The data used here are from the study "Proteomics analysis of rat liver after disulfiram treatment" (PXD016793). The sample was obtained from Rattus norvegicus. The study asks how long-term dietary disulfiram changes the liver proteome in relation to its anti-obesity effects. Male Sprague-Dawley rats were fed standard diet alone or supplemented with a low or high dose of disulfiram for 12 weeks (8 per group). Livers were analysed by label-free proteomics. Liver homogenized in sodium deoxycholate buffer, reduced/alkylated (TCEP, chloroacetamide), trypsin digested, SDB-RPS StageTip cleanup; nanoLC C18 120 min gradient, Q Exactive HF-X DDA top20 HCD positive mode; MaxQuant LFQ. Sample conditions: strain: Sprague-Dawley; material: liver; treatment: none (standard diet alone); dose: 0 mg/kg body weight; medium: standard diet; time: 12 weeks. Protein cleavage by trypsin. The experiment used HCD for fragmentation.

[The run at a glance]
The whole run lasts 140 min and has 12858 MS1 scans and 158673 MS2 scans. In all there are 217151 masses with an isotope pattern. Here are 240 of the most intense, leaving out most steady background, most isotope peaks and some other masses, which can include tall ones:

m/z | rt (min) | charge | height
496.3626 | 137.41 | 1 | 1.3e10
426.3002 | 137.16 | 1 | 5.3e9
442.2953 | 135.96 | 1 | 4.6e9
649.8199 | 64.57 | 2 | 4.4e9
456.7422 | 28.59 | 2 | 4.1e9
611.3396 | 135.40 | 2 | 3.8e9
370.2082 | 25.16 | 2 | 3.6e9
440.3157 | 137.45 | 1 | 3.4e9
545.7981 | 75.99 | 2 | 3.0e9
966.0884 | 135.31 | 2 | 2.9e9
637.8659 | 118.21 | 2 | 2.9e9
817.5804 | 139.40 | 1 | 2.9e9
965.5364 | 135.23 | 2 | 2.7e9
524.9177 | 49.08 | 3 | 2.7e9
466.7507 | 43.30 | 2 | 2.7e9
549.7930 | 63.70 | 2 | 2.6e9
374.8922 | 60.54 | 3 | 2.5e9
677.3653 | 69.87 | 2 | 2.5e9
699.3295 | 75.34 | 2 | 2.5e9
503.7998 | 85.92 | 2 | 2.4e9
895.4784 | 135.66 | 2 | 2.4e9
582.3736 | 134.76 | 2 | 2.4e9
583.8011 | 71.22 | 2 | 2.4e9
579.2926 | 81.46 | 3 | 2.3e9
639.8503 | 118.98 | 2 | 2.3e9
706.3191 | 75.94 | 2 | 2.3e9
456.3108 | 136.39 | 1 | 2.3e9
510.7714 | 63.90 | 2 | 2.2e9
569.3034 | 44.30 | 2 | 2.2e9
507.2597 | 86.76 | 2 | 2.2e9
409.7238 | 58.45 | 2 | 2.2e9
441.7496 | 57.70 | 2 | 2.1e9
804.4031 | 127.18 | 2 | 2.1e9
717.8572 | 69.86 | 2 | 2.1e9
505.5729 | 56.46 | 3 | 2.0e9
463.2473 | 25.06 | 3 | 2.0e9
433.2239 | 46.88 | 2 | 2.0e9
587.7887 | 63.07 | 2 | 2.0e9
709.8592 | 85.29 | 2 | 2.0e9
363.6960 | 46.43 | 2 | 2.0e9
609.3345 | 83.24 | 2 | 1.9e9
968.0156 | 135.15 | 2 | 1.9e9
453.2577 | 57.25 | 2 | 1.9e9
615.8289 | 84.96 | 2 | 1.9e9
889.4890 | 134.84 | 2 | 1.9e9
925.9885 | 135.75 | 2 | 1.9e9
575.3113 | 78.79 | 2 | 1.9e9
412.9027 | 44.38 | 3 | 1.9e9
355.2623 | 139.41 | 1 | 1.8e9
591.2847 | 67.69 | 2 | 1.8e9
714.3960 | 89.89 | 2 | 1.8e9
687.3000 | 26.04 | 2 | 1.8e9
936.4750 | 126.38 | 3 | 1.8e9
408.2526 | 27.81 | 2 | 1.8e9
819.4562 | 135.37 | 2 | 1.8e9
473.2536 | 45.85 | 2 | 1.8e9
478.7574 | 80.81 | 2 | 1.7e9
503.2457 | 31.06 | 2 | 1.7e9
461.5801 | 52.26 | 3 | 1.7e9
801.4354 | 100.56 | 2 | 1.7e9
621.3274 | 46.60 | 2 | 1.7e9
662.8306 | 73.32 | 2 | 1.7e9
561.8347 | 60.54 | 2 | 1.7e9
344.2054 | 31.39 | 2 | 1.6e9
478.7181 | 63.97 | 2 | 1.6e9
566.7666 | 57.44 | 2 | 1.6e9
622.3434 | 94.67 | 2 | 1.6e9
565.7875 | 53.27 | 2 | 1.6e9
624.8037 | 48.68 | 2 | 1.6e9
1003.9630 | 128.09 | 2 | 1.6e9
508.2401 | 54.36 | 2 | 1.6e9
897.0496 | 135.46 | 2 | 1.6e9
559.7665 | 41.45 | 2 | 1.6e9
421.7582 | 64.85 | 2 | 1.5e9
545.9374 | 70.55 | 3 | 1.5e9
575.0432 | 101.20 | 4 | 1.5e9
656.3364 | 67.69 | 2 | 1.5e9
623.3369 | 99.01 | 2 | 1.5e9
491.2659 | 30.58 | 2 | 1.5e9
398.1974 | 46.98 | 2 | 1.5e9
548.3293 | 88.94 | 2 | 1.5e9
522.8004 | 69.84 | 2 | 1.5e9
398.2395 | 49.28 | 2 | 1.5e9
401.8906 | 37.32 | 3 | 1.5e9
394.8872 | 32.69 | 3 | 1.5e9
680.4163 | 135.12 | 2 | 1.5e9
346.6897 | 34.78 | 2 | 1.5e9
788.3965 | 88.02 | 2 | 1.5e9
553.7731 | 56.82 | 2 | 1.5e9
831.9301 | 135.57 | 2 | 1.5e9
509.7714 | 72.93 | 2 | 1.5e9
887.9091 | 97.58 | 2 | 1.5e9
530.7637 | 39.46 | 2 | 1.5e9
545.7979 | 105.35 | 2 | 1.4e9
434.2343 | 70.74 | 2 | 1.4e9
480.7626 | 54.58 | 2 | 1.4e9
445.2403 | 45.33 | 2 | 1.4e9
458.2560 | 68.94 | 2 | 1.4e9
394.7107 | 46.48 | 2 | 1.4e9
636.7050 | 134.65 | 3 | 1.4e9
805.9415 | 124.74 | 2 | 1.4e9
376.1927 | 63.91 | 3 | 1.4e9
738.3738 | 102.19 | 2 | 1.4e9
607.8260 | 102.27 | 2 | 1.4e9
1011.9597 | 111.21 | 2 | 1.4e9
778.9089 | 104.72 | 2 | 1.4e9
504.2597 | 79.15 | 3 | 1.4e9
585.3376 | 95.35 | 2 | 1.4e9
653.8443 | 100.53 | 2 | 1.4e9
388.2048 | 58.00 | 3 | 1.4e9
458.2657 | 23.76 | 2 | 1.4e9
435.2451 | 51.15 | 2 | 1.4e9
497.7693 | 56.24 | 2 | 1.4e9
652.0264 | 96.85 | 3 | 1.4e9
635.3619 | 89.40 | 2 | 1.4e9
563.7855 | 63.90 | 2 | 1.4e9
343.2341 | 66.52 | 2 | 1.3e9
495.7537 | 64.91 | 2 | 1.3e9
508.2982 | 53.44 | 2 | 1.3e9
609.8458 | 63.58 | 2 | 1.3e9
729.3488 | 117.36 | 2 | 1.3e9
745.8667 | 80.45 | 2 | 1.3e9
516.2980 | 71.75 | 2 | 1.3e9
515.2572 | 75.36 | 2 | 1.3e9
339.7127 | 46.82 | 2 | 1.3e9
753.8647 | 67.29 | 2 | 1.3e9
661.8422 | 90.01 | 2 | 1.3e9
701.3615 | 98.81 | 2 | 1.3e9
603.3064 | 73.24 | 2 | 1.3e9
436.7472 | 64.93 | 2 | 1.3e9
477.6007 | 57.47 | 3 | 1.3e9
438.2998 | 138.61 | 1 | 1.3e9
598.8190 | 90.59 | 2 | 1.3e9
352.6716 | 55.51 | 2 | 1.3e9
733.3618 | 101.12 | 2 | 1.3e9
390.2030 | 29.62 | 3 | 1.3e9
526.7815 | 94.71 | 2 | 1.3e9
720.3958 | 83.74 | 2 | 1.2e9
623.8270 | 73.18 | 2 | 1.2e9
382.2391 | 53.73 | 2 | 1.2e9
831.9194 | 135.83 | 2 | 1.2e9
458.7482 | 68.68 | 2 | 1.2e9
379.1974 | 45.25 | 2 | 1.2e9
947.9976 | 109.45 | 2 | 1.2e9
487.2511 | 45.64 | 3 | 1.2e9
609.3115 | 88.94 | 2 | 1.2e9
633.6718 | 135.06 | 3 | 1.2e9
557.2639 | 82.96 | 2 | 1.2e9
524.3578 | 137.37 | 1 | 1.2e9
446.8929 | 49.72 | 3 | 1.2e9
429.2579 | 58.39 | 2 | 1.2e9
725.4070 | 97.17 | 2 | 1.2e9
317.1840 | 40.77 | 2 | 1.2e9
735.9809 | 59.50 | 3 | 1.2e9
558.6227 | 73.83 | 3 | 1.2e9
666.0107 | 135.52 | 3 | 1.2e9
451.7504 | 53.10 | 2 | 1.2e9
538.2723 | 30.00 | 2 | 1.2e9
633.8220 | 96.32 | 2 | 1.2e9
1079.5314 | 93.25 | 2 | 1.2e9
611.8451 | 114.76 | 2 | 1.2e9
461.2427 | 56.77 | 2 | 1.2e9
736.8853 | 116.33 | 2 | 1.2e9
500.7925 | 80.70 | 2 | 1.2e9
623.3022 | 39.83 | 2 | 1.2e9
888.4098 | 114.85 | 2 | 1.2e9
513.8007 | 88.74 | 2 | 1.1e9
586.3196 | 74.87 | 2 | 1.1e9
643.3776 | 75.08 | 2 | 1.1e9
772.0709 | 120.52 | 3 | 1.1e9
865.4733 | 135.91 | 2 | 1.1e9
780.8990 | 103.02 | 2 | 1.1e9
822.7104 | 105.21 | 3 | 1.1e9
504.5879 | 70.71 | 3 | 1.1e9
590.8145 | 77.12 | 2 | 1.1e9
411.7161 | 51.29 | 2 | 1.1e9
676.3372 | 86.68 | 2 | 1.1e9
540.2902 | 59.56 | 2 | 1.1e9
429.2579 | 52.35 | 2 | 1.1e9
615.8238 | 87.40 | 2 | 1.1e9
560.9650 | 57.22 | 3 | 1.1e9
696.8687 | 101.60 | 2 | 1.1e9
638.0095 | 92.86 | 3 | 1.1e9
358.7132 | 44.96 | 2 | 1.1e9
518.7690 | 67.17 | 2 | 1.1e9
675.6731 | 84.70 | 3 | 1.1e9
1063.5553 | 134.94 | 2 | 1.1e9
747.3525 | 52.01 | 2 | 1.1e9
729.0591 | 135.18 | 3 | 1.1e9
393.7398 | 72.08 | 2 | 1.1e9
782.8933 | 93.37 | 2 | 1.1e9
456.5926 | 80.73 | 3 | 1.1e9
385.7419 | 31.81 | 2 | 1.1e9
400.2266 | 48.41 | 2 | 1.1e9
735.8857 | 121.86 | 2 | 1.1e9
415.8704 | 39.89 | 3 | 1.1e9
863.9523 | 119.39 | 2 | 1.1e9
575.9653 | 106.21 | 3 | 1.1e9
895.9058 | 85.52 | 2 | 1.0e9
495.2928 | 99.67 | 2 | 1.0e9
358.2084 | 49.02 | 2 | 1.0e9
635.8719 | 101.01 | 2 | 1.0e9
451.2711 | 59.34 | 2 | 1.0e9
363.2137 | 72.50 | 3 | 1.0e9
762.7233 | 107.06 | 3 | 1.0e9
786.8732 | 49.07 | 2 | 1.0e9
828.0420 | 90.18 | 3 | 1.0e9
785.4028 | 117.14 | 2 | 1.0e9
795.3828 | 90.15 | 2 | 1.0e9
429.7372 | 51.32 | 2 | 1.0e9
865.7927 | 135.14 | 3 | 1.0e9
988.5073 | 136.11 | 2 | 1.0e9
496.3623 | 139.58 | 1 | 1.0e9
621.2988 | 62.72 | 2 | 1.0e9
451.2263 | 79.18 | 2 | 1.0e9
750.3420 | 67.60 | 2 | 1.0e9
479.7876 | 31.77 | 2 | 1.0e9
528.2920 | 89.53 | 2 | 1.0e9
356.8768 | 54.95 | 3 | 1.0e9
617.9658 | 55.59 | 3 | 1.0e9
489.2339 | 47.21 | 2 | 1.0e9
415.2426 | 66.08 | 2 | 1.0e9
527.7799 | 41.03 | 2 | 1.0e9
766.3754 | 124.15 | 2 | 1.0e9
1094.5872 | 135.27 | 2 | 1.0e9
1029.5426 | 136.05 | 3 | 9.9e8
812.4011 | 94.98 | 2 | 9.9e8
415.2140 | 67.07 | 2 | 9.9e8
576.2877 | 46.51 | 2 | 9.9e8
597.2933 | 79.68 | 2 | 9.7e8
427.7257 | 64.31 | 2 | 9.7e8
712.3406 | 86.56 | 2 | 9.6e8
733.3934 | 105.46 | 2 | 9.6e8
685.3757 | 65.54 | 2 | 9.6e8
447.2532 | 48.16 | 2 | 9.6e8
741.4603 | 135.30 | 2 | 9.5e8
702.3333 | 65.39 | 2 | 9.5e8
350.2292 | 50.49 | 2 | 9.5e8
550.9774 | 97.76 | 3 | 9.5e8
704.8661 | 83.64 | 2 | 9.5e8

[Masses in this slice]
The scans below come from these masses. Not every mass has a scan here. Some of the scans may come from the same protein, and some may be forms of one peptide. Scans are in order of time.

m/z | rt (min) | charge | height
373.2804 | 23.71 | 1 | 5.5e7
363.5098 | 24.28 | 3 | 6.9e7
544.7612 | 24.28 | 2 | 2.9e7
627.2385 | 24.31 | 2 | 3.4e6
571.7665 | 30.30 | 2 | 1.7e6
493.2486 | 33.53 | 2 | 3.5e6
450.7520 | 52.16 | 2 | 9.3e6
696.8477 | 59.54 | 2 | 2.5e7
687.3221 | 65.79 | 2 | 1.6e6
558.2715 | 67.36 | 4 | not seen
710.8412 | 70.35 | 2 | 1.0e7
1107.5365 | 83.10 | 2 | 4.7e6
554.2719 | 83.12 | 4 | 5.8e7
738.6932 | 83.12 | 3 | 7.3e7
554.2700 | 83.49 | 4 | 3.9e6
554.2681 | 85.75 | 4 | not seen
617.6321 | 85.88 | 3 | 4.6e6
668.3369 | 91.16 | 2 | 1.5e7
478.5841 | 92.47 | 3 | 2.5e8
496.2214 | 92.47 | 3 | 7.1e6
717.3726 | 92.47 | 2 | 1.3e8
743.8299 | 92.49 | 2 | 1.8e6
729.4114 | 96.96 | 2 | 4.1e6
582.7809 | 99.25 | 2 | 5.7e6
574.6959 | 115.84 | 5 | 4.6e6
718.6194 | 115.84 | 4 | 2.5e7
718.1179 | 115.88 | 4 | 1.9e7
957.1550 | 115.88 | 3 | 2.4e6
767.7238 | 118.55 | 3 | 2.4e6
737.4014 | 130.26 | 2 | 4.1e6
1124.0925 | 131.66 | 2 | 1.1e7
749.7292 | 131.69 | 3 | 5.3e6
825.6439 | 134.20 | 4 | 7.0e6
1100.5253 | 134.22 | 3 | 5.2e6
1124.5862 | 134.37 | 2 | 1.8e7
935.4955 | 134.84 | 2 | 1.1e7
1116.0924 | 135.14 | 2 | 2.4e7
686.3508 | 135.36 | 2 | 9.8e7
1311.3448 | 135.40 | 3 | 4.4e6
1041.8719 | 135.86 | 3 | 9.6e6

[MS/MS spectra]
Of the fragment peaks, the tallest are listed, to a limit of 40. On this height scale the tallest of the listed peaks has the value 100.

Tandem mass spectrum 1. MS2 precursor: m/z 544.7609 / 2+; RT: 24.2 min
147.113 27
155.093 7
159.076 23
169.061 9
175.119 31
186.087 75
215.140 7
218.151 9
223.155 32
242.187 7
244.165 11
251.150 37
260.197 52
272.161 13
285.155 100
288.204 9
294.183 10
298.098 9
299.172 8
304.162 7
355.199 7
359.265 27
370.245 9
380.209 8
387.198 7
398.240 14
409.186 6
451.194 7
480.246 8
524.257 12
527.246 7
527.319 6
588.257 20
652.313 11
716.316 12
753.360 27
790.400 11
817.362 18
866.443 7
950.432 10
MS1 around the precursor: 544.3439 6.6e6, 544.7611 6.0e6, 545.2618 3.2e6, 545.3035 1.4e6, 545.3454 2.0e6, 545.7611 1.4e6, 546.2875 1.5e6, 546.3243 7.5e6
Best candidate: SALTQHM(+15.99)ER
Reliability: almost certain
Fragment matches: b2 159.076 | y1 175.119 | a3 244.165 | b3 272.161 | y2 304.162 | b4-H2O 355.199 | y3-CH4SO 387.198 | y6++ 409.186 | y3 451.194 | y4-CH4SO 524.257 | y4 588.257 | y5-CH4SO 652.313 | y5 716.316 | y6-CH4SO 753.360 | y6 817.362 | y7-CH4SO 866.443

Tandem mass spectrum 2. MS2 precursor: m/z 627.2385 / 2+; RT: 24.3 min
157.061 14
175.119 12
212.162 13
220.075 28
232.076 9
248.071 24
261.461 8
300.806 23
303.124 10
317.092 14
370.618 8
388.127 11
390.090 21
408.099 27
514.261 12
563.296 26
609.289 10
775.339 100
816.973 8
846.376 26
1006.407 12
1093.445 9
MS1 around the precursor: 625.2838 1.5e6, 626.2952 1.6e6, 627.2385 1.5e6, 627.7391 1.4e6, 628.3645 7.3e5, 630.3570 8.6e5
Best candidate: C(+57.02)SC(+57.02)APDGC(+57.02)QAK
Reliability: highly likely
Fragment matches: a2 220.075 | internal C(+57.02)A 232.076 | b2 248.071 | b3-H2O 390.090 | b3 408.099 | y7 775.339 | y8 846.376 | y9 1006.407 | y10 1093.445

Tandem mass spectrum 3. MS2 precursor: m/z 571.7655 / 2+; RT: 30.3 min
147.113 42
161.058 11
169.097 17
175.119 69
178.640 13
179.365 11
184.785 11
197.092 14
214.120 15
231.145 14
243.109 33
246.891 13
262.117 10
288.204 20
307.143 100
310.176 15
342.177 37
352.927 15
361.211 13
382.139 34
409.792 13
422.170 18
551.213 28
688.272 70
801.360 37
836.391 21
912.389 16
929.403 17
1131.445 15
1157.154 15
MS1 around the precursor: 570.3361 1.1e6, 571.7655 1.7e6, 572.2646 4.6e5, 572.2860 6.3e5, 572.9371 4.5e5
Best candidate: VNQIHEDC(+57.02)K
Reliability: almost certain
Fragment matches: y1 147.113 | b2-NH3 197.092 | b2 214.120 | internal NQ 243.109 | y2 307.143 | b3 342.177 | internal HED 382.139 | y3 422.170 | y4 551.213 | y5 688.272 | y6 801.360 | b7 836.391 | y7-NH3 912.389

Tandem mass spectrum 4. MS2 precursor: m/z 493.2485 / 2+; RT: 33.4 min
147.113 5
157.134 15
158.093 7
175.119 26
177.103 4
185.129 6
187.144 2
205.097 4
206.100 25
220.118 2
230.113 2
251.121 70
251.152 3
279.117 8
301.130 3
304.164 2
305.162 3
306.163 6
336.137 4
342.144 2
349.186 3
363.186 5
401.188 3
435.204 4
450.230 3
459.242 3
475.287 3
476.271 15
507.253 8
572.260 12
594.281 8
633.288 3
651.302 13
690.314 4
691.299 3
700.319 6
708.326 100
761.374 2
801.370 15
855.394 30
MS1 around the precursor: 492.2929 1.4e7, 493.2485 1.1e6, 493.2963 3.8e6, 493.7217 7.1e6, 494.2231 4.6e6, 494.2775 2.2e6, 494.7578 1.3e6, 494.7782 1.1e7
Best candidate: ALTQHMER
Reliability: almost certain
Fragment matches: a2 157.134 | y1-NH3 158.093 | y1 175.119 | b2 185.129 | y2 304.164 | y6++ 401.188 | y3 435.204 | y4 572.260 | y5 700.319 | y6 801.370

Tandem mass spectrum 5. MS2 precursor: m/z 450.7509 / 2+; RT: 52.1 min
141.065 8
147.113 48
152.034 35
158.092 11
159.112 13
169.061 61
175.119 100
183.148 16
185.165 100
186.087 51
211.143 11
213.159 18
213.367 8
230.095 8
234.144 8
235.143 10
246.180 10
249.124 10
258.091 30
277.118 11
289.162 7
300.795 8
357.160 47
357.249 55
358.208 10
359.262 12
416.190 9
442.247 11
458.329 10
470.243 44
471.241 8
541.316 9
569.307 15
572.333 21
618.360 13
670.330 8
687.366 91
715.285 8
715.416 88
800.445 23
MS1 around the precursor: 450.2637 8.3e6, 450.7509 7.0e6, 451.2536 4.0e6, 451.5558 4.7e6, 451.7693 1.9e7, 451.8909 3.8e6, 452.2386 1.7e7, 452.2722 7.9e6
Best candidate: GQPC(+57.02)VLVK
Reliability: almost certain
Fragment matches: y1 147.113 | a2 158.092 | b2-NH3 169.061 | b2 186.087 | y2 246.180 | internal PC(+57.02)V 357.160 | y6++ 358.208 | y3 359.262 | precursor-NH3++ 442.247 | y4 458.329 | internal PC(+57.02)VL 470.243 | internal PC(+57.02)VLV 569.307 | y5 618.360 | y6 715.416
Looks chimeric with: VLDSGAPIK, charge 2, m/z 450.26; its peaks: b2 213.159 | y3 357.249 | y6 572.333 | y7 687.366 | y8 800.445

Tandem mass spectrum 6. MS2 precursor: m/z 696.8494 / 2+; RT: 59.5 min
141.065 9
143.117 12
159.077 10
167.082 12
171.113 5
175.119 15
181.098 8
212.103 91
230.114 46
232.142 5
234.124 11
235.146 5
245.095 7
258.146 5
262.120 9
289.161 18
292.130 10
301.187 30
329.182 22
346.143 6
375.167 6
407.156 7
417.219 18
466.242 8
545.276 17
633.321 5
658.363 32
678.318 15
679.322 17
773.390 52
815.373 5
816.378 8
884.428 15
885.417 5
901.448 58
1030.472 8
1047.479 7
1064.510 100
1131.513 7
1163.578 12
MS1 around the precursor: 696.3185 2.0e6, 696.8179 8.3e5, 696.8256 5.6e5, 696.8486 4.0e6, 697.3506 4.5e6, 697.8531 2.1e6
Best candidate: ASAVYQDLQQGGR
Reliability: almost certain
Fragment matches: b2-H2O 141.065 | internal AV-CO 143.117 | b2 159.077 | internal AV 171.113 | y1 175.119 | b3-H2O 212.103 | b3 230.114 | y2 232.142 | internal SAV 258.146 | y3 289.161 | internal YQ 292.130 | a4 301.187 | b4 329.182 | internal YQD 407.156 | y4 417.219 | y5 545.276 | y6 658.363 | y7 773.390 | y8-NH3 884.428 | y8 901.448 | y9-NH3 1047.479 | y9 1064.510 | y10 1163.578

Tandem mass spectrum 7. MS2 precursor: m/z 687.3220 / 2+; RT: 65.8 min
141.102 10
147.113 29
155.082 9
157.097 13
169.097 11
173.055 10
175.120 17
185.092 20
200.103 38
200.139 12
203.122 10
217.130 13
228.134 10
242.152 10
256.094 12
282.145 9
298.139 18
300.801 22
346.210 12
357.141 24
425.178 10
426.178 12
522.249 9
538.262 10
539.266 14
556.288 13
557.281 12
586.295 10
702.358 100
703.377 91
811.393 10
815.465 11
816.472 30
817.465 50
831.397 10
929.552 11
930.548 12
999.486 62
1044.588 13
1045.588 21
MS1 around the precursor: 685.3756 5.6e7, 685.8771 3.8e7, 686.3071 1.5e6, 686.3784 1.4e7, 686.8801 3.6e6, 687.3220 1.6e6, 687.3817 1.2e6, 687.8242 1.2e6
Best candidate: GDTTPAEPPFEGR
Reliability: highly likely
Fragment matches: b2 173.055 | y1 175.120 | b3-H2O 256.094 | internal PAE 298.139 | b4-H2O 357.141 | y6 702.358 | y7 831.397 | y9 999.486

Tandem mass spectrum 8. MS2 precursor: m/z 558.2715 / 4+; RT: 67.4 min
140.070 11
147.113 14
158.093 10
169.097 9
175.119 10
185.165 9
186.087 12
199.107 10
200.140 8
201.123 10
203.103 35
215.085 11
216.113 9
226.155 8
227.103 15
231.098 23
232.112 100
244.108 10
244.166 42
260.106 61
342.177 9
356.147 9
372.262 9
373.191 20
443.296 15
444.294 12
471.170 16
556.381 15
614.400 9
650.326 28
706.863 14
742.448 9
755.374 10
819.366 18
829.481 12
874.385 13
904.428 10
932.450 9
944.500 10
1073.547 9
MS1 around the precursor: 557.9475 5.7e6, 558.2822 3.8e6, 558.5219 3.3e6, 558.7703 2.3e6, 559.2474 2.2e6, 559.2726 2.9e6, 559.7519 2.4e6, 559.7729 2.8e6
Best candidate: TEVNQIHEDC(+57.02)KDM(+15.99)GLLVGR
Reliability: about even
Fragment matches: y1-NH3 158.093 | y1 175.119 | a2 203.103 | b2 231.098 | y4 444.294 | y6 614.400
Looks chimeric with: C(+57.02)VLPEEDSGELAKPK, charge 3, m/z 557.95; its peaks: y1 147.113 | y2 244.166 | b2 260.106 | y3 372.262 | b3 373.191 | y4 443.296 | y5 556.381 | y7 742.448 | y8 829.481 | y9 944.500 | y10 1073.547

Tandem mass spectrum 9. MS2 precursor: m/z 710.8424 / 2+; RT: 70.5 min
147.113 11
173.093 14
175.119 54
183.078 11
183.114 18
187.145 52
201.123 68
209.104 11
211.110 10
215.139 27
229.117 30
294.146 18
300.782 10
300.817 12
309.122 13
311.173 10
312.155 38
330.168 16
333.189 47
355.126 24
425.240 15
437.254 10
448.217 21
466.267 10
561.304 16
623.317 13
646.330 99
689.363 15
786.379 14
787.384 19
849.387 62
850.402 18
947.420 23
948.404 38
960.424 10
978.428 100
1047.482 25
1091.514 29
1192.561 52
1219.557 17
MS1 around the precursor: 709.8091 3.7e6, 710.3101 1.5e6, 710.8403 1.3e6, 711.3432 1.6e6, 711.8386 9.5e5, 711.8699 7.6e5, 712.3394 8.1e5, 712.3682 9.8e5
Best candidate: EVTIEC(+57.02)QIDGTR
Reliability: almost certain
Fragment matches: y1 175.119 | internal TI-CO 187.145 | a2 201.123 | b2-H2O 211.110 | internal TI 215.139 | b2 229.117 | b3-H2O 312.155 | b3 330.168 | y3 333.189 | b4-H2O 425.240 | y4 448.217 | y5 561.304 | y11++ 646.330 | y6 689.363 | y7 849.387 | y8-H2O 960.424 | y8 978.428 | y9 1091.514 | y10 1192.561

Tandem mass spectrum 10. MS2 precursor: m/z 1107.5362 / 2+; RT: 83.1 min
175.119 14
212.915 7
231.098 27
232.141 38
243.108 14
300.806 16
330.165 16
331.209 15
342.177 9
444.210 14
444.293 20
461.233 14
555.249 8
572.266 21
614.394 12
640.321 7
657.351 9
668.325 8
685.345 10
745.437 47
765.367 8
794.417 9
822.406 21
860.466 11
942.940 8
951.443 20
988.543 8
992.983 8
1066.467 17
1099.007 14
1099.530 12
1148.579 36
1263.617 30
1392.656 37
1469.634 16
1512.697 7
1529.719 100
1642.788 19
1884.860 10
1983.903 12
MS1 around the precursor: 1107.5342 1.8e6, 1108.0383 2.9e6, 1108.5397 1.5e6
Best candidate: TEVNQIHEDC(+57.02)KDMGLLVGR
Reliability: almost certain
Fragment matches: y1 175.119 | b2 231.098 | y2 232.141 | internal NQ 243.108 | b3 330.165 | y3 331.209 | internal VNQ 342.177 | b4 444.210 | y4 444.293 | b5-NH3 555.249 | b5 572.266 | y6 614.394 | a6 657.351 | b6-NH3 668.325 | b6 685.345 | y7 745.437 | y13++ 765.367 | a7 794.417 | b7 822.406 | y8 860.466 | y16++ 942.940 | b8 951.443 | y9 988.543 | b9 1066.467 | precursor-NH3++ 1099.007 | y10 1148.579 | y11 1263.617 | y12 1392.656 | b12 1469.634 | y13-NH3 1512.697 | y13 1529.719 | y14 1642.788

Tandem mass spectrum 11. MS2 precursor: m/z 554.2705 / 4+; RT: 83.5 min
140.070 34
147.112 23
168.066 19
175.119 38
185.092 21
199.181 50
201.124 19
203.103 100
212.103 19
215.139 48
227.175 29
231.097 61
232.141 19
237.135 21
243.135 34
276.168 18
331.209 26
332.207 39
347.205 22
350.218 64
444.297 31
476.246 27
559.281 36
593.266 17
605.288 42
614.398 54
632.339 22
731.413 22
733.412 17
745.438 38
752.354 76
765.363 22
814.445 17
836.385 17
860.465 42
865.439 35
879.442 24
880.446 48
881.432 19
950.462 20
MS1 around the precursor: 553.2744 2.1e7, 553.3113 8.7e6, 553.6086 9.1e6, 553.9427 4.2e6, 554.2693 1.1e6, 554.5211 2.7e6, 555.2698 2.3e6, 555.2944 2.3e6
The same neutral mass as scan 10, in a different charge state and at about the same time. Shared peaks include that scan's y1, y2, y3, y4, y6, y7, y8 and y13++.
Best candidate: TEVNQIHEDC(+57.02)KDMGLLVGR
Reliability: almost certain
Fragment matches: y1 175.119 | a2 203.103 | b2 231.097 | y2 232.141 | y3 331.209 | y4 444.297 | y6 614.398 | y7 745.438 | y13++ 765.363 | y8 860.465

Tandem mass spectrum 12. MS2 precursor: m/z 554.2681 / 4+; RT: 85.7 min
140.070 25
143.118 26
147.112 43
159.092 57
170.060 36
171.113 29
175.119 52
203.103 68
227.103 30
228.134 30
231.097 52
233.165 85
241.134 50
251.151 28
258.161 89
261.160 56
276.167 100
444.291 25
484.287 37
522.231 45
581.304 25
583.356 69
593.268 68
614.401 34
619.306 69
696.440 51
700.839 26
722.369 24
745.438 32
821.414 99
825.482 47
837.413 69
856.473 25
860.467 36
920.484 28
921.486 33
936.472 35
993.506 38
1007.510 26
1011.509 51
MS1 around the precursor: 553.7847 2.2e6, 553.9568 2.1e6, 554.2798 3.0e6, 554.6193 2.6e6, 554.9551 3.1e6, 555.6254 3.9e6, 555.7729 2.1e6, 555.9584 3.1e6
Same precursor as scan 11, but 2 min later. Shared peaks include that scan's b2, y1, y4, y6, y7 and y8.
Best candidate: TEVNQIHEDC(+57.02)KDMGLLVGR
Reliability: highly likely
Fragment matches: y1 175.119 | a2 203.103 | b2 231.097 | y4 444.291 | y6 614.401 | y7 745.438 | y8 860.467
Looks chimeric with: IRVDVLENQAMDTR, charge 3, m/z 553.95; its peaks: y2 276.167 | b4 484.287 | y4 522.231 | b5 583.356 | y5 593.268 | b6 696.440 | b7 825.482

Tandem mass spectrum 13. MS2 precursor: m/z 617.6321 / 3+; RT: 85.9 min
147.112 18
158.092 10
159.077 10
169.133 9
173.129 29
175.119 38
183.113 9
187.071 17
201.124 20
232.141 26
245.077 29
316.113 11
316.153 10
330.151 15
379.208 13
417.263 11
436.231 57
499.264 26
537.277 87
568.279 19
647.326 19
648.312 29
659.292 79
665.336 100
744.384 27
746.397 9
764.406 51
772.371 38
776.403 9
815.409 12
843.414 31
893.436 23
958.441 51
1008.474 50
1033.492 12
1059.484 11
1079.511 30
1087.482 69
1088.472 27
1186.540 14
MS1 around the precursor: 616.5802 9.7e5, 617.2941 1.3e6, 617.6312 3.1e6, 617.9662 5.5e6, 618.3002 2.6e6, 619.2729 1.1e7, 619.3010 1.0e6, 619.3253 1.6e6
Best candidate: ERGGVC(+57.02)IADEVQTGFGR
Reliability: almost certain
Fragment matches: y1-NH3 158.092 | internal TG 159.077 | y1 175.119 | internal AD 187.071 | y2 232.141 | internal DE 245.077 | internal ADE 316.113 | b6++ 330.151 | y3 379.208 | y4 436.231 | b5 499.264 | y5 537.277 | y6-H2O 647.326 | y6-NH3 648.312 | b6 659.292 | y6 665.336 | a7 744.384 | y7-H2O 746.397 | y7 764.406 | b7 772.371 | b8 843.414 | b9 958.441 | y9 1008.474 | a10 1059.484 | y10 1079.511 | b10 1087.482 | b11 1186.540

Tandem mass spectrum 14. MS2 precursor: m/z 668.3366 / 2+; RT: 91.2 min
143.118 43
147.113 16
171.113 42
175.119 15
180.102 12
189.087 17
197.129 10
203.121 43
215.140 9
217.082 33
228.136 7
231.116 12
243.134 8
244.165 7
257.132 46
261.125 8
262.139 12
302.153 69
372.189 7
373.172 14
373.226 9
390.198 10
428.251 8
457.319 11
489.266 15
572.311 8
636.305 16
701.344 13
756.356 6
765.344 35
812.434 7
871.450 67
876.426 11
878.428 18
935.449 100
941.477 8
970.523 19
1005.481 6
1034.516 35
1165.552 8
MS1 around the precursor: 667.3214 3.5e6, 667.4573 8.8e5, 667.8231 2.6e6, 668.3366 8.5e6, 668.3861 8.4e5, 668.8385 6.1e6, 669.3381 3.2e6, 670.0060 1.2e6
Best candidate: GLMVGIEM(+15.99)VQDK
Reliability: almost certain
Fragment matches: a2 143.118 | y1 147.113 | b2 171.113 | internal MV-CO 203.121 | internal IE-CO 215.140 | internal VQ 228.136 | internal MV 231.116 | internal IE 243.134 | y2 262.139 | b3 302.153 | y3-H2O 372.189 | y3-NH3 373.172 | y3 390.198 | y4 489.266 | y5 636.305 | y6-CH4SO 701.344 | y6 765.344 | y8-CH4SO 871.450 | y7 878.428 | y8 935.449 | y9-CH4SO 970.523 | y9 1034.516 | y10 1165.552

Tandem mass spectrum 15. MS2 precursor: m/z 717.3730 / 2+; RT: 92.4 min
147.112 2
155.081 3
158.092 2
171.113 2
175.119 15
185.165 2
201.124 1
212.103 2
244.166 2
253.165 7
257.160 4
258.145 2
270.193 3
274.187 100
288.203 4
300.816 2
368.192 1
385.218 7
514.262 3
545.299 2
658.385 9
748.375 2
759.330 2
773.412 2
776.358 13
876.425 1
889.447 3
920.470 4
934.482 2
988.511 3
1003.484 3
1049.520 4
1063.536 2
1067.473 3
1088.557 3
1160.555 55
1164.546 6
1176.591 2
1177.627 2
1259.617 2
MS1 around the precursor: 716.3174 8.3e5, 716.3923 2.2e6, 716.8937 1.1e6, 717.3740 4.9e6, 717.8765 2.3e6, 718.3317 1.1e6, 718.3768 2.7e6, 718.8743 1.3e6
Best candidate: LRDEFDIVGDVR
Reliability: almost certain
Fragment matches: y1-NH3 158.092 | y1 175.119 | b2-NH3 253.165 | y2-NH3 257.160 | b2 270.193 | y2 274.187 | b3-NH3 368.192 | b3 385.218 | b4 514.262 | y5 545.299 | y6 658.385 | b6-NH3 759.330 | y7 773.412 | b6 776.358 | b7 889.447 | y8 920.470 | b8 988.511 | y9 1049.520 | b10 1160.555 | y10 1164.546 | b11 1259.617

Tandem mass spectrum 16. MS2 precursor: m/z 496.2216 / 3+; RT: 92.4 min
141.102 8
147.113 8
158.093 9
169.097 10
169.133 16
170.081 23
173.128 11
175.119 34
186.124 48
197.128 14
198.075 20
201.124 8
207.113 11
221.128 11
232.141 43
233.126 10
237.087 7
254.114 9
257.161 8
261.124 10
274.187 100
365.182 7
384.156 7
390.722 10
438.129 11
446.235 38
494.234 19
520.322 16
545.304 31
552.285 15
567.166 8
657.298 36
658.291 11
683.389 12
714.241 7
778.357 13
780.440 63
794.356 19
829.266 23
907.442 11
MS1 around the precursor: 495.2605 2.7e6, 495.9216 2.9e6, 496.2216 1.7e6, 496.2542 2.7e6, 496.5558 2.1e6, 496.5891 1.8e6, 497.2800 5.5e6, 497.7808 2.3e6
Against scan 15, this peptide measures about 52.91 Da heavier. Recurring here: that scan's y1, y2 and y5. Shifted by that mass: that scan's b3 to 438.129, b6 to 829.266.
Best candidate: LRDEFDIVGDVR plus an iron(III) ion in place of three protons (+52.911 Da), site not determined
Reliability: highly likely
Fragment matches: y1-NH3 158.093 | y1 175.119 | y2-NH3 257.161 | y2 274.187 | b3 438.129 | y4 446.235 | y5 545.304 | b5 714.241 | b6 829.266

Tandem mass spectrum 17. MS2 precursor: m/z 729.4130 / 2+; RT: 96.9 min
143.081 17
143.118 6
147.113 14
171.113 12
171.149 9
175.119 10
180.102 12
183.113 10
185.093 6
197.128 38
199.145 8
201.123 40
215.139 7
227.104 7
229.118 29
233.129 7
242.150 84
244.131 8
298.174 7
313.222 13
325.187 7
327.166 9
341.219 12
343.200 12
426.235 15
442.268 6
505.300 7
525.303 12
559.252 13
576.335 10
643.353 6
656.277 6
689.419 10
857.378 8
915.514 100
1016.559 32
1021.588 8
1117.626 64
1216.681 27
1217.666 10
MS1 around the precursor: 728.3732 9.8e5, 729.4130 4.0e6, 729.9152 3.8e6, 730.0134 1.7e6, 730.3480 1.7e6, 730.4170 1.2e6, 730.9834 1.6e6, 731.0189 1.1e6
Best candidate: AAVVTTPEIASSLAK
Reliability: almost certain
Fragment matches: b2 143.081 | internal AV-CO 143.118 | y1 147.113 | internal AV 171.113 | internal VV-CO 171.149 | internal VV 199.145 | y2-NH3 201.123 | internal PE 227.104 | b3 242.150 | y3-H2O 313.222 | b4 341.219 | b5 442.268 | y5 505.300 | b6-H2O 525.303 | y6 576.335 | y7 689.419 | y9 915.514 | y10 1016.559 | y12 1216.681

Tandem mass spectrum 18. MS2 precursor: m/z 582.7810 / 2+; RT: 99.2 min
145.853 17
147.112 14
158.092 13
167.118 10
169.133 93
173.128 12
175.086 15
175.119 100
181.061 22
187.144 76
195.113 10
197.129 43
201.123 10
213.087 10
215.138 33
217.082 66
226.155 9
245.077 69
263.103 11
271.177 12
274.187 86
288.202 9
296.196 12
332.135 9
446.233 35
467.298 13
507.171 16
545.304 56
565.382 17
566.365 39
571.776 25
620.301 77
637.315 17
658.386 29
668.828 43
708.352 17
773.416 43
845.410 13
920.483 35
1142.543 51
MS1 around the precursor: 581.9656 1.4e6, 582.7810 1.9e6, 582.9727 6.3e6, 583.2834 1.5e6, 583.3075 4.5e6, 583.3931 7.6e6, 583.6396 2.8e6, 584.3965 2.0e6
Against scan 15, this peptide measures about 269.18 Da lighter. Recurring here: that scan's y1, y2, y5, y6, y7 and y8. Moved by the same mass: that scan's b4 to 245.077 (b2 here), b6 to 507.171 (b4 here).
Best candidate: DEFDIVGDVR
Reliability: almost certain
Fragment matches: y1-NH3 158.092 | y1 175.119 | a2 217.082 | b2 245.077 | internal FD 263.103 | y2 274.187 | y4 446.233 | b4 507.171 | y5 545.304 | y6 658.386 | y7 773.416 | y8 920.483
Looks chimeric with: TLPVPPPEAHASMMLR, charge 3, m/z 582.97; its peaks: b2 215.138 | y2 288.202 | y5 637.315 | y6 708.352 | y7 845.410 | y10 1142.543

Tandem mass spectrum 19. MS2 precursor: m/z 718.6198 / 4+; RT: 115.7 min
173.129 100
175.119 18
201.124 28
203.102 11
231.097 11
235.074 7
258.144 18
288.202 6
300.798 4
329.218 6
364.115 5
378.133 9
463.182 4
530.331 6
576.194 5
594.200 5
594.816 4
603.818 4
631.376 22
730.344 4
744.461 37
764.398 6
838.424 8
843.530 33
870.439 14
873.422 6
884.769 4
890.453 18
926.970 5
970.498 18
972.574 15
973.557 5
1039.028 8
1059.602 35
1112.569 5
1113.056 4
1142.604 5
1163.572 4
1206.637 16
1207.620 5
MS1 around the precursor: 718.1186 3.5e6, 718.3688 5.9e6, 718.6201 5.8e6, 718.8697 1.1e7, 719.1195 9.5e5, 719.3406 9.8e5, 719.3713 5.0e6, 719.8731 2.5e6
Best candidate: SLGVSTTFHSLPDVYHELSRPELER picked at isotope +2
Reliability: highly likely
Fragment matches: a2 173.129 | y1 175.119 | b2 201.124 | internal TT 203.102 | b3 258.144 | y12++ 764.398 | y21+++ 838.424 | y14++ 870.439 | y23+++ 890.453 | y15++ 926.970 | y16++ 970.498 | y17++ 1039.028 | y18++ 1112.569

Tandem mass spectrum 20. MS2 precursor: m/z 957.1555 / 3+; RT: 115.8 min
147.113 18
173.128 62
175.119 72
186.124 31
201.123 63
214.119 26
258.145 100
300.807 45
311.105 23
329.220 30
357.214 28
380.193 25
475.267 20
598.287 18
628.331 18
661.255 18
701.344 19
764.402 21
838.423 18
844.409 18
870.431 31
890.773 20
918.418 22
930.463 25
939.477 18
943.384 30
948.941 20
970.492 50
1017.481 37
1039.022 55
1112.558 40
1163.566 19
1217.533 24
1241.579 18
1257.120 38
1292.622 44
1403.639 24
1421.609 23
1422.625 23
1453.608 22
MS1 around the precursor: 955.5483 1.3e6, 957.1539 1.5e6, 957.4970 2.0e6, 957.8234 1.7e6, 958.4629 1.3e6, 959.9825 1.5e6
Best candidate: SLGVSTTFHSLPDVYHELSRPELER
Reliability: highly likely
Fragment matches: a2 173.128 | y1 175.119 | b2 201.123 | b3 258.145 | a4 329.220 | b4 357.214 | internal HEL 380.193 | b7-H2O 628.331 | y12++ 764.402 | y14++ 870.431 | b9 930.463 | y16++ 970.492 | b10 1017.481 | y17++ 1039.022 | y18++ 1112.558 | y21++ 1257.120

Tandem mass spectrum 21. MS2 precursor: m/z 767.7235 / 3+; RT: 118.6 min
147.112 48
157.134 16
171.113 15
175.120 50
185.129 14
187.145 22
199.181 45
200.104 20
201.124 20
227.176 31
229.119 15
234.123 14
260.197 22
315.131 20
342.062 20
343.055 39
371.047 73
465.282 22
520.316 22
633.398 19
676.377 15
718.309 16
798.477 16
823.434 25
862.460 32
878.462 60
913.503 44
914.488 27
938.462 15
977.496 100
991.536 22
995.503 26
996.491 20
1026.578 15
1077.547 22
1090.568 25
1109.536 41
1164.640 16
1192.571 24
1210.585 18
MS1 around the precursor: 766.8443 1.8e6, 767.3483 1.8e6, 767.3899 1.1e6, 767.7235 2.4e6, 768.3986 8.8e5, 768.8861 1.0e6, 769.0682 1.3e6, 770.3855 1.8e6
Best candidate: AKPHENFNSDSLVNDIM(+15.99)LLK
Reliability: highly likely
Fragment matches: y1 147.112 | y3++ 187.145 | y2 260.197 | y4 520.316 | y5 633.398 | y7-CH4SO 798.477 | y7 862.460 | b8 938.462

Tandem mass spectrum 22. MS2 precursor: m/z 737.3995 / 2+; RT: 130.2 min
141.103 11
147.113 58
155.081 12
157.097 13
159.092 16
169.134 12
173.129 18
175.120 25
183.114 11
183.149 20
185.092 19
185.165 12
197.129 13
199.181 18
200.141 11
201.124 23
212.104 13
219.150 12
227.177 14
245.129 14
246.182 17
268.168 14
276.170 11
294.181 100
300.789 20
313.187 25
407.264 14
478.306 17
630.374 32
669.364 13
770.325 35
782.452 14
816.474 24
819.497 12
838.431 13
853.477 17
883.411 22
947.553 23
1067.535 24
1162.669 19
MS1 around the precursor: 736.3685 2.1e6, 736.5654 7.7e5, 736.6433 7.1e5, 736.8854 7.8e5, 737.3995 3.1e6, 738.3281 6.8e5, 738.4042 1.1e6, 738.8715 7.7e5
Best candidate: (+42.01)-GDPSKQDILAIFK
Reliability: almost certain
Fragment matches: y1 147.113 | internal PS-CO 157.097 | internal PS 185.092 | internal IL-CO 199.181 | internal IL 227.177 | y2-H2O 276.170 | y2 294.181 | internal PSK 313.187 | y3 407.264 | y4 478.306 | y11++ 630.374 | b7 770.325 | y7 819.497 | b8 883.411 | y8 947.553 | b10 1067.535 | y10 1162.669

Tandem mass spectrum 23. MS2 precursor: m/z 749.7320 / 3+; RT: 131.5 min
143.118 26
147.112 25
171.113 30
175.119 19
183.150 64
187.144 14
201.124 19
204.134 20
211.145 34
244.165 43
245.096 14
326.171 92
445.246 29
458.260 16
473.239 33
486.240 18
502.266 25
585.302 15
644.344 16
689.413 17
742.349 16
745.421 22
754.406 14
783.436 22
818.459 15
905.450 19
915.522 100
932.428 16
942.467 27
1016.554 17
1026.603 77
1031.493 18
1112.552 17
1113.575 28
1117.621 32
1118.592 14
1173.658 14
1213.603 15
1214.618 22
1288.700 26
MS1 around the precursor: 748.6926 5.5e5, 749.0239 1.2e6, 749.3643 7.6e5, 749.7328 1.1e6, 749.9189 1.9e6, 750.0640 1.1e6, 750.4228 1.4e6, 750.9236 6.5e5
Relative to scan 17, this peptide measures about 789.36 Da heavier. Shared peaks include that scan's y1, y7, y9 and y10. Moved by the same mass: scan 17's b2 to 932.428 (b10 here), b3 to 1031.493 (b11 here).
Best candidate: GIGNGFPM(+15.99)AAVVTTPEIASSLAK
Reliability: highly likely
Fragment matches: a2 143.118 | y1 147.112 | b2 171.113 | y2-NH3 201.124 | y9++ 458.260 | internal PM(+15.99)AAV 486.240 | internal PM(+15.99)AAVV 585.302 | y7 689.413 | y8 818.459 | y9 915.522 | b10 932.428 | y10 1016.554 | b11 1031.493 | b12-H2O 1112.552 | y11 1117.621 | b13-H2O 1213.603

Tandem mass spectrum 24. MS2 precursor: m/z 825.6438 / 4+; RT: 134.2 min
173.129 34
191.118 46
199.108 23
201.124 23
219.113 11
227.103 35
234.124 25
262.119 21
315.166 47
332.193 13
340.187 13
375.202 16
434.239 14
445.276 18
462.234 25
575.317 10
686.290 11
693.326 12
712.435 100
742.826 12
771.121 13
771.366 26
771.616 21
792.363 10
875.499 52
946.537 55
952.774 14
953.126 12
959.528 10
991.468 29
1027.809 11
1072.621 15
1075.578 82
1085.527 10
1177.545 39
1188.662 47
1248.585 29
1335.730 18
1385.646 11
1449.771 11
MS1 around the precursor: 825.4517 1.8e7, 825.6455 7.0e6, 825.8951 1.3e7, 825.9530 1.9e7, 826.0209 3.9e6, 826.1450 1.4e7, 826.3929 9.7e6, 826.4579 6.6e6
Best candidate: AFPELFQC(+57.02)HGTADDLVLHAWGEETNSNLK
Reliability: highly likely
Fragment matches: a2 191.118 | b2 219.113 | internal SNL 315.166 | internal PEL 340.187 | y5 575.317 | y12++ 693.326 | y9 991.468 | y27+++ 1027.809 | y20++ 1085.527 | y10 1177.545 | y11 1248.585 | y12 1385.646

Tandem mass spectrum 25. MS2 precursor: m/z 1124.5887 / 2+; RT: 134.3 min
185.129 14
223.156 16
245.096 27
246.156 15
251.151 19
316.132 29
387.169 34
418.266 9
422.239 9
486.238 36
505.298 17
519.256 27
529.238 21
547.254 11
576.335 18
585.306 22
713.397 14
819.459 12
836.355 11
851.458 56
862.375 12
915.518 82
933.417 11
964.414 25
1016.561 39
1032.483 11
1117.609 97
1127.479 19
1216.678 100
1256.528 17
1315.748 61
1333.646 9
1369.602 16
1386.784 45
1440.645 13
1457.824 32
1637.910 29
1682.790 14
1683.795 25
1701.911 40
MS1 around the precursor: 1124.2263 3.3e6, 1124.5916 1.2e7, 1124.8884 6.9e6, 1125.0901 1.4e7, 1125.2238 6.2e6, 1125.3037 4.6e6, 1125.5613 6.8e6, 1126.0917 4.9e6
Relative to scan 23, this peptide measures about 0.99 Da heavier. Shared peaks include scan 23's y9, y10 and y11. Shifted by that mass: that scan's b10 to 933.417, b11 to 1032.483.
Best candidate: GIGN(+0.98)GFPM(+15.99)AAVVTTPEIASSLAK
Reliability: more likely than not
Close rivals: GIGN(+0.98)GFP(+15.99)MAAVVTTPEIASSLAK (less likely)
The fragments leave the site open.
Fragment matches (top candidate): internal IA 185.129 | internal PM(+15.99) 245.096 | internal PM(+15.99)A 316.132 | internal PM(+15.99)AA 387.169 | y4 418.266 | internal PM(+15.99)AAV 486.238 | y5 505.298 | a6 519.256 | b6-H2O 529.238 | b6 547.254 | y6 576.335 | internal PM(+15.99)AAVV 585.306 | y17-CH4SO++ 819.459 | y17++ 851.458 | b9 862.375 | y9 915.518 | b10 933.417 | y10 1016.561 | b11 1032.483 | y11 1117.609 | y12 1216.678 | y13 1315.748 | b14 1333.646 | y14 1386.784 | y15 1457.824 | y17-CH4SO 1637.910 | y17 1701.911

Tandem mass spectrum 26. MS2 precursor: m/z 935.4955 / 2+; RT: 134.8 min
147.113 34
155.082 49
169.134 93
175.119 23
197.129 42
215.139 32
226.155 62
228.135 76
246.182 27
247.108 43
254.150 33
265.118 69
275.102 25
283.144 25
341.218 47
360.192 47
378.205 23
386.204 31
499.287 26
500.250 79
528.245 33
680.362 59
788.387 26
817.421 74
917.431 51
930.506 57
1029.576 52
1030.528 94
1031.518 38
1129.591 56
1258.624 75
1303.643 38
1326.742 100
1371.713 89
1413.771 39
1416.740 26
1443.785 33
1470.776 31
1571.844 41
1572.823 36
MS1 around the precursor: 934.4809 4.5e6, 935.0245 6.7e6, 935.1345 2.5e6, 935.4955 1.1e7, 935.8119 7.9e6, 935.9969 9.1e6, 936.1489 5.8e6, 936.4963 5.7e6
Best candidate: AIGSAVLEVIEEENLQR
Reliability: almost certain
Fragment matches: y1 175.119 | b6 499.287 | y6 788.387 | y7 917.431 | y8 1030.528 | y9 1129.591 | y10 1258.624 | y11 1371.713 | y12 1470.776

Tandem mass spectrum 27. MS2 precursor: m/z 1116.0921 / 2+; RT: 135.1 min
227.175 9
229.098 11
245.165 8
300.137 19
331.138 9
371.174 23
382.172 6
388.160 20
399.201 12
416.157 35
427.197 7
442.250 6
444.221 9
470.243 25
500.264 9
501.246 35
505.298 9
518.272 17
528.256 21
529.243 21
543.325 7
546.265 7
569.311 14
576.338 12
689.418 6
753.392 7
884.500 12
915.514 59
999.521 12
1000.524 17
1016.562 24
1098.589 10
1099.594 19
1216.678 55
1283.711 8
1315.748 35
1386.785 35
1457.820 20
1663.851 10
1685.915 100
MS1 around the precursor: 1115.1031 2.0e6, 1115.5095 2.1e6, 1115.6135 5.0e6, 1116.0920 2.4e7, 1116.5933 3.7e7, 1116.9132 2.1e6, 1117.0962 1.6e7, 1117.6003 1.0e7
Compared with scan 23, this peptide measures about 16.00 Da lighter. Recurring here: that scan's y7, y9 and y10.
Best candidate: GIGNGFPMAAVVTTPEIASSLAK
Reliability: almost certain
Fragment matches: internal PMA 300.137 | internal PMAA 371.174 | b5-NH3 382.172 | b5 399.201 | internal PMAAV 470.243 | y5 505.298 | a6 518.272 | b6-H2O 528.256 | b6-NH3 529.243 | b6 546.265 | internal PMAAVV 569.311 | y6 576.338 | y7 689.418 | y9 915.514 | y10 1016.562 | y11-H2O 1099.594 | y12 1216.678 | y13 1315.748 | y14 1386.785 | y15 1457.820 | y17 1685.915

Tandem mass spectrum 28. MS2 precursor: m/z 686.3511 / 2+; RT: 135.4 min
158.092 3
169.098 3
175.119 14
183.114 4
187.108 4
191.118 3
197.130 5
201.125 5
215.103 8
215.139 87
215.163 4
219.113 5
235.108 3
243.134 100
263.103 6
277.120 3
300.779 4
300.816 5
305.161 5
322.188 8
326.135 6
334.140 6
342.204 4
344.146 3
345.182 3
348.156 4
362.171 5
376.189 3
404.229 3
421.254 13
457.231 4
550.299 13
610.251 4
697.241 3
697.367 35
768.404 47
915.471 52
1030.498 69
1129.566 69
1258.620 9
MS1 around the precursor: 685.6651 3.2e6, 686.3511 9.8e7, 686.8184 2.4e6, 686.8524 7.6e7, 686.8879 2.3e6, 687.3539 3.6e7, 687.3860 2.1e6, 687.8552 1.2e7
Best candidate: LEVDFAFEVFR
Reliability: almost certain
Fragment matches: y1-NH3 158.092 | y1 175.119 | internal VD-CO 187.108 | internal FA-CO 191.118 | internal VD 215.103 | a2 215.139 | internal FA 219.113 | internal DF-CO 235.108 | b2 243.134 | internal DF 263.103 | internal FE 277.120 | y2-NH3 305.161 | y2 322.188 | internal EVD-H2O 326.135 | internal DFA 334.140 | b3 342.204 | internal EVD 344.146 | internal AFE 348.156 | internal VDF 362.171 | y6-NH3++ 376.189 | y3-NH3 404.229 | y3 421.254 | b4 457.231 | y4 550.299 | y5 697.367 | y6 768.404 | y7 915.471 | y8 1030.498 | y9 1129.566 | y10 1258.620

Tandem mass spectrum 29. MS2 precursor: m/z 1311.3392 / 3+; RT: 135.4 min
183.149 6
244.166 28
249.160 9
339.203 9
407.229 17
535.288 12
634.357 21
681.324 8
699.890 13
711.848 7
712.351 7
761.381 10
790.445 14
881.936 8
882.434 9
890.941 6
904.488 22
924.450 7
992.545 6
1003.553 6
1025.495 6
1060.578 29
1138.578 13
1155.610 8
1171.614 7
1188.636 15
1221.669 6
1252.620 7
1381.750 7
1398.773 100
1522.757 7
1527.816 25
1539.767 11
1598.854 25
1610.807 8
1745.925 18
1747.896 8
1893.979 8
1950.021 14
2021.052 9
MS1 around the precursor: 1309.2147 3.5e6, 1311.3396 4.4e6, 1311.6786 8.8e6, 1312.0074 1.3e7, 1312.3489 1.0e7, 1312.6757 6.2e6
Best candidate: YIEQFKDTLNTSVATSIAGFFAEPIQGVNGVVQYPK
Reliability: almost certain
Fragment matches: y2 244.166 | a2 249.160 | internal PIQ 339.203 | y3 407.229 | y4 535.288 | y5 634.357 | b5 681.324 | y13++ 699.890 | b12-H2O++ 711.848 | b12-H2O++ isotope 712.351 | b13-H2O++ 761.381 | y7 790.445 | b16-H2O++ 890.941 | y8 904.488 | b7 924.450 | y9 1003.553 | b8 1025.495 | y10 1060.578 | b9 1138.578 | y11-NH3 1171.614 | y11 1188.636 | b10 1252.620 | y13-NH3 1381.750 | y13 1398.773 | y14 1527.816 | b13 1539.767 | y15 1598.854 | b14 1610.807 | y16 1745.925 | y18 1950.021 | y19 2021.052

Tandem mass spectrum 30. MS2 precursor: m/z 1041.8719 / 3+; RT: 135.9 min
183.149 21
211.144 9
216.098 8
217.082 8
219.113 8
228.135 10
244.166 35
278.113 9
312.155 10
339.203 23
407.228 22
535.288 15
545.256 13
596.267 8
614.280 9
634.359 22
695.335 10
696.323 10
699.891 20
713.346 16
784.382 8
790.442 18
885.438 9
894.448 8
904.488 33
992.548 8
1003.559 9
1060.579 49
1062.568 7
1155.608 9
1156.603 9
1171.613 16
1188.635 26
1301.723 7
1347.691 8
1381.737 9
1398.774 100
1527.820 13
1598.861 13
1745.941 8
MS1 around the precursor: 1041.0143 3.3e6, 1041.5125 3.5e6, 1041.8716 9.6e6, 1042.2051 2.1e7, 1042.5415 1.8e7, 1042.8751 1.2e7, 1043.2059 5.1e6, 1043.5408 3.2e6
Relative to scan 29, the neutral mass is about 808.40 Da lighter. The peaks in common include scan 29's y8, y9, y10, y11, y13, y13++, y14 and y15.
Best candidate: DTLNTSVATSIAGFFAEPIQGVNGVVQYPK
Reliability: almost certain
Fragment matches: internal PI-CO 183.149 | internal PI 211.144 | internal NT 216.098 | b2 217.082 | internal FA 219.113 | internal LN 228.135 | y2 244.166 | b3-H2O 312.155 | internal PIQ 339.203 | y3 407.228 | y4 535.288 | b5 545.256 | b6-H2O 614.280 | y5 634.359 | y13++ 699.891 | b7-H2O 713.346 | b8-H2O 784.382 | y7 790.442 | b9-H2O 885.438 | y8 904.488 | y9 1003.559 | y10 1060.579 | y11-NH3 1171.613 | y11 1188.635 | y12 1301.723 | y13-NH3 1381.737 | y13 1398.774 | y14 1527.820 | y15 1598.861

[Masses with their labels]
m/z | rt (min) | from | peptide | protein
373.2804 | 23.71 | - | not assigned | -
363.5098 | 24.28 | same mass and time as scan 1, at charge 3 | SALTQHM(+15.99)ER | Agxt2
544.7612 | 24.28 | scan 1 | SALTQHM(+15.99)ER | Agxt2
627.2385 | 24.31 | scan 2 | C(+57.02)SC(+57.02)APDGC(+57.02)QAK | Agxt2
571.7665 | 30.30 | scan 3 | VNQIHEDC(+57.02)K | Agxt2
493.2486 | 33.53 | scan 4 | ALTQHMER | Agxt2
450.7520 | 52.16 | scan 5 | GQPC(+57.02)VLVK | Atp1b3
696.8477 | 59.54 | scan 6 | ASAVYQDLQQGGR | Lyplal1
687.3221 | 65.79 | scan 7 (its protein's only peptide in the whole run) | GDTTPAEPPFEGR | Bcam (rests on one peptide)
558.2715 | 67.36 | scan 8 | TEVNQIHEDC(+57.02)KDM(+15.99)GLLVGR (uncertain) | Agxt2, if the peptide is right
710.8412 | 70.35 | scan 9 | EVTIEC(+57.02)QIDGTR | Atp1b3
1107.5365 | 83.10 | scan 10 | TEVNQIHEDC(+57.02)KDMGLLVGR | Agxt2
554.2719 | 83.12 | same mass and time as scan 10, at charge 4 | TEVNQIHEDC(+57.02)KDMGLLVGR | Agxt2
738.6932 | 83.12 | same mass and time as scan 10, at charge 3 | TEVNQIHEDC(+57.02)KDMGLLVGR | Agxt2
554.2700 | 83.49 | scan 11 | TEVNQIHEDC(+57.02)KDMGLLVGR | Agxt2
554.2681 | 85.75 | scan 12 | TEVNQIHEDC(+57.02)KDMGLLVGR | Agxt2
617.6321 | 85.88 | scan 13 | ERGGVC(+57.02)IADEVQTGFGR | Agxt2
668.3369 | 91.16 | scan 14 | GLMVGIEM(+15.99)VQDK | Agxt2
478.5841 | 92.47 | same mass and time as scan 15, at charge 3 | LRDEFDIVGDVR | Agxt2
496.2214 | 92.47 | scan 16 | LRDEFDIVGDVR with an iron(III) ion in place of three protons (+52.911 Da) (unlocalised) | Agxt2
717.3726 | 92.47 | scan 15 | LRDEFDIVGDVR | Agxt2
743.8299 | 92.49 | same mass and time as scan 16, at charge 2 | LRDEFDIVGDVR with an iron(III) ion in place of three protons (+52.911 Da); the site is not settled | Agxt2
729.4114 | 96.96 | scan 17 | AAVVTTPEIASSLAK | Agxt2
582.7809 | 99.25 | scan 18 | DEFDIVGDVR | Agxt2
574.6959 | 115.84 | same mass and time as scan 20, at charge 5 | SLGVSTTFHSLPDVYHELSRPELER | Lyplal1
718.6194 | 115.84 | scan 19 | SLGVSTTFHSLPDVYHELSRPELER picked at isotope +2 | Lyplal1
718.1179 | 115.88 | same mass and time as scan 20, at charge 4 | SLGVSTTFHSLPDVYHELSRPELER | Lyplal1
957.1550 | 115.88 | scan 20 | SLGVSTTFHSLPDVYHELSRPELER | Lyplal1
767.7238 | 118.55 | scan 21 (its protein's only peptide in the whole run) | AKPHENFNSDSLVNDIM(+15.99)LLK | Mcpt9 (rests on one peptide)
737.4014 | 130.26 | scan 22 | (+42.01)-GDPSKQDILAIFK | Arfgap3
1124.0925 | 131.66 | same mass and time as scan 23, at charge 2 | GIGNGFPM(+15.99)AAVVTTPEIASSLAK | Agxt2
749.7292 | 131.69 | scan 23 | GIGNGFPM(+15.99)AAVVTTPEIASSLAK | Agxt2
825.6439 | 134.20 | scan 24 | AFPELFQC(+57.02)HGTADDLVLHAWGEETNSNLK | Lyplal1
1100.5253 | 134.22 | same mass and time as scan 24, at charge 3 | AFPELFQC(+57.02)HGTADDLVLHAWGEETNSNLK | Lyplal1
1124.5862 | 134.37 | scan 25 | GIGN(+0.98)GFPM(+15.99)AAVVTTPEIASSLAK (site uncertain) | Agxt2
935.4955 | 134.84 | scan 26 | AIGSAVLEVIEEENLQR | Agxt2
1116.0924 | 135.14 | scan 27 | GIGNGFPMAAVVTTPEIASSLAK | Agxt2
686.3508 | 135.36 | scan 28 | LEVDFAFEVFR | Agxt2
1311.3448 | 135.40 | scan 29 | YIEQFKDTLNTSVATSIAGFFAEPIQGVNGVVQYPK | Agxt2
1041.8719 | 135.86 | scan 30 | DTLNTSVATSIAGFFAEPIQGVNGVVQYPK | Agxt2

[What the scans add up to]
- Scans 1, 2, 3, 4, 10, 11, 12, 13, 14, 15, 16, 17, 18, 23, 25, 26, 27, 28, 29 and 30: 15 peptides of Alanine--glyoxylate aminotransferase 2, mitochondrial (Agxt2, Q64565). These scans cover residues 250-260, 263-298, 310-326, 349-371, 387-403, 419-430, 433-444, 453-471 and 490-509 of its 512 residues. Scan 8 may belong here too.
- Scans 5 and 9: 2 peptides of Sodium/potassium-transporting ATPase subunit beta-3 (Atp1b3, Q63377). These scans cover residues 167-174 and 245-256 of its 279 residues.
- Scans 6, 19, 20 and 24: 3 peptides of palmitoyl-protein hydrolase (Lyplal1, D3ZFS7). These scans cover residues 164-230 of its 244 residues.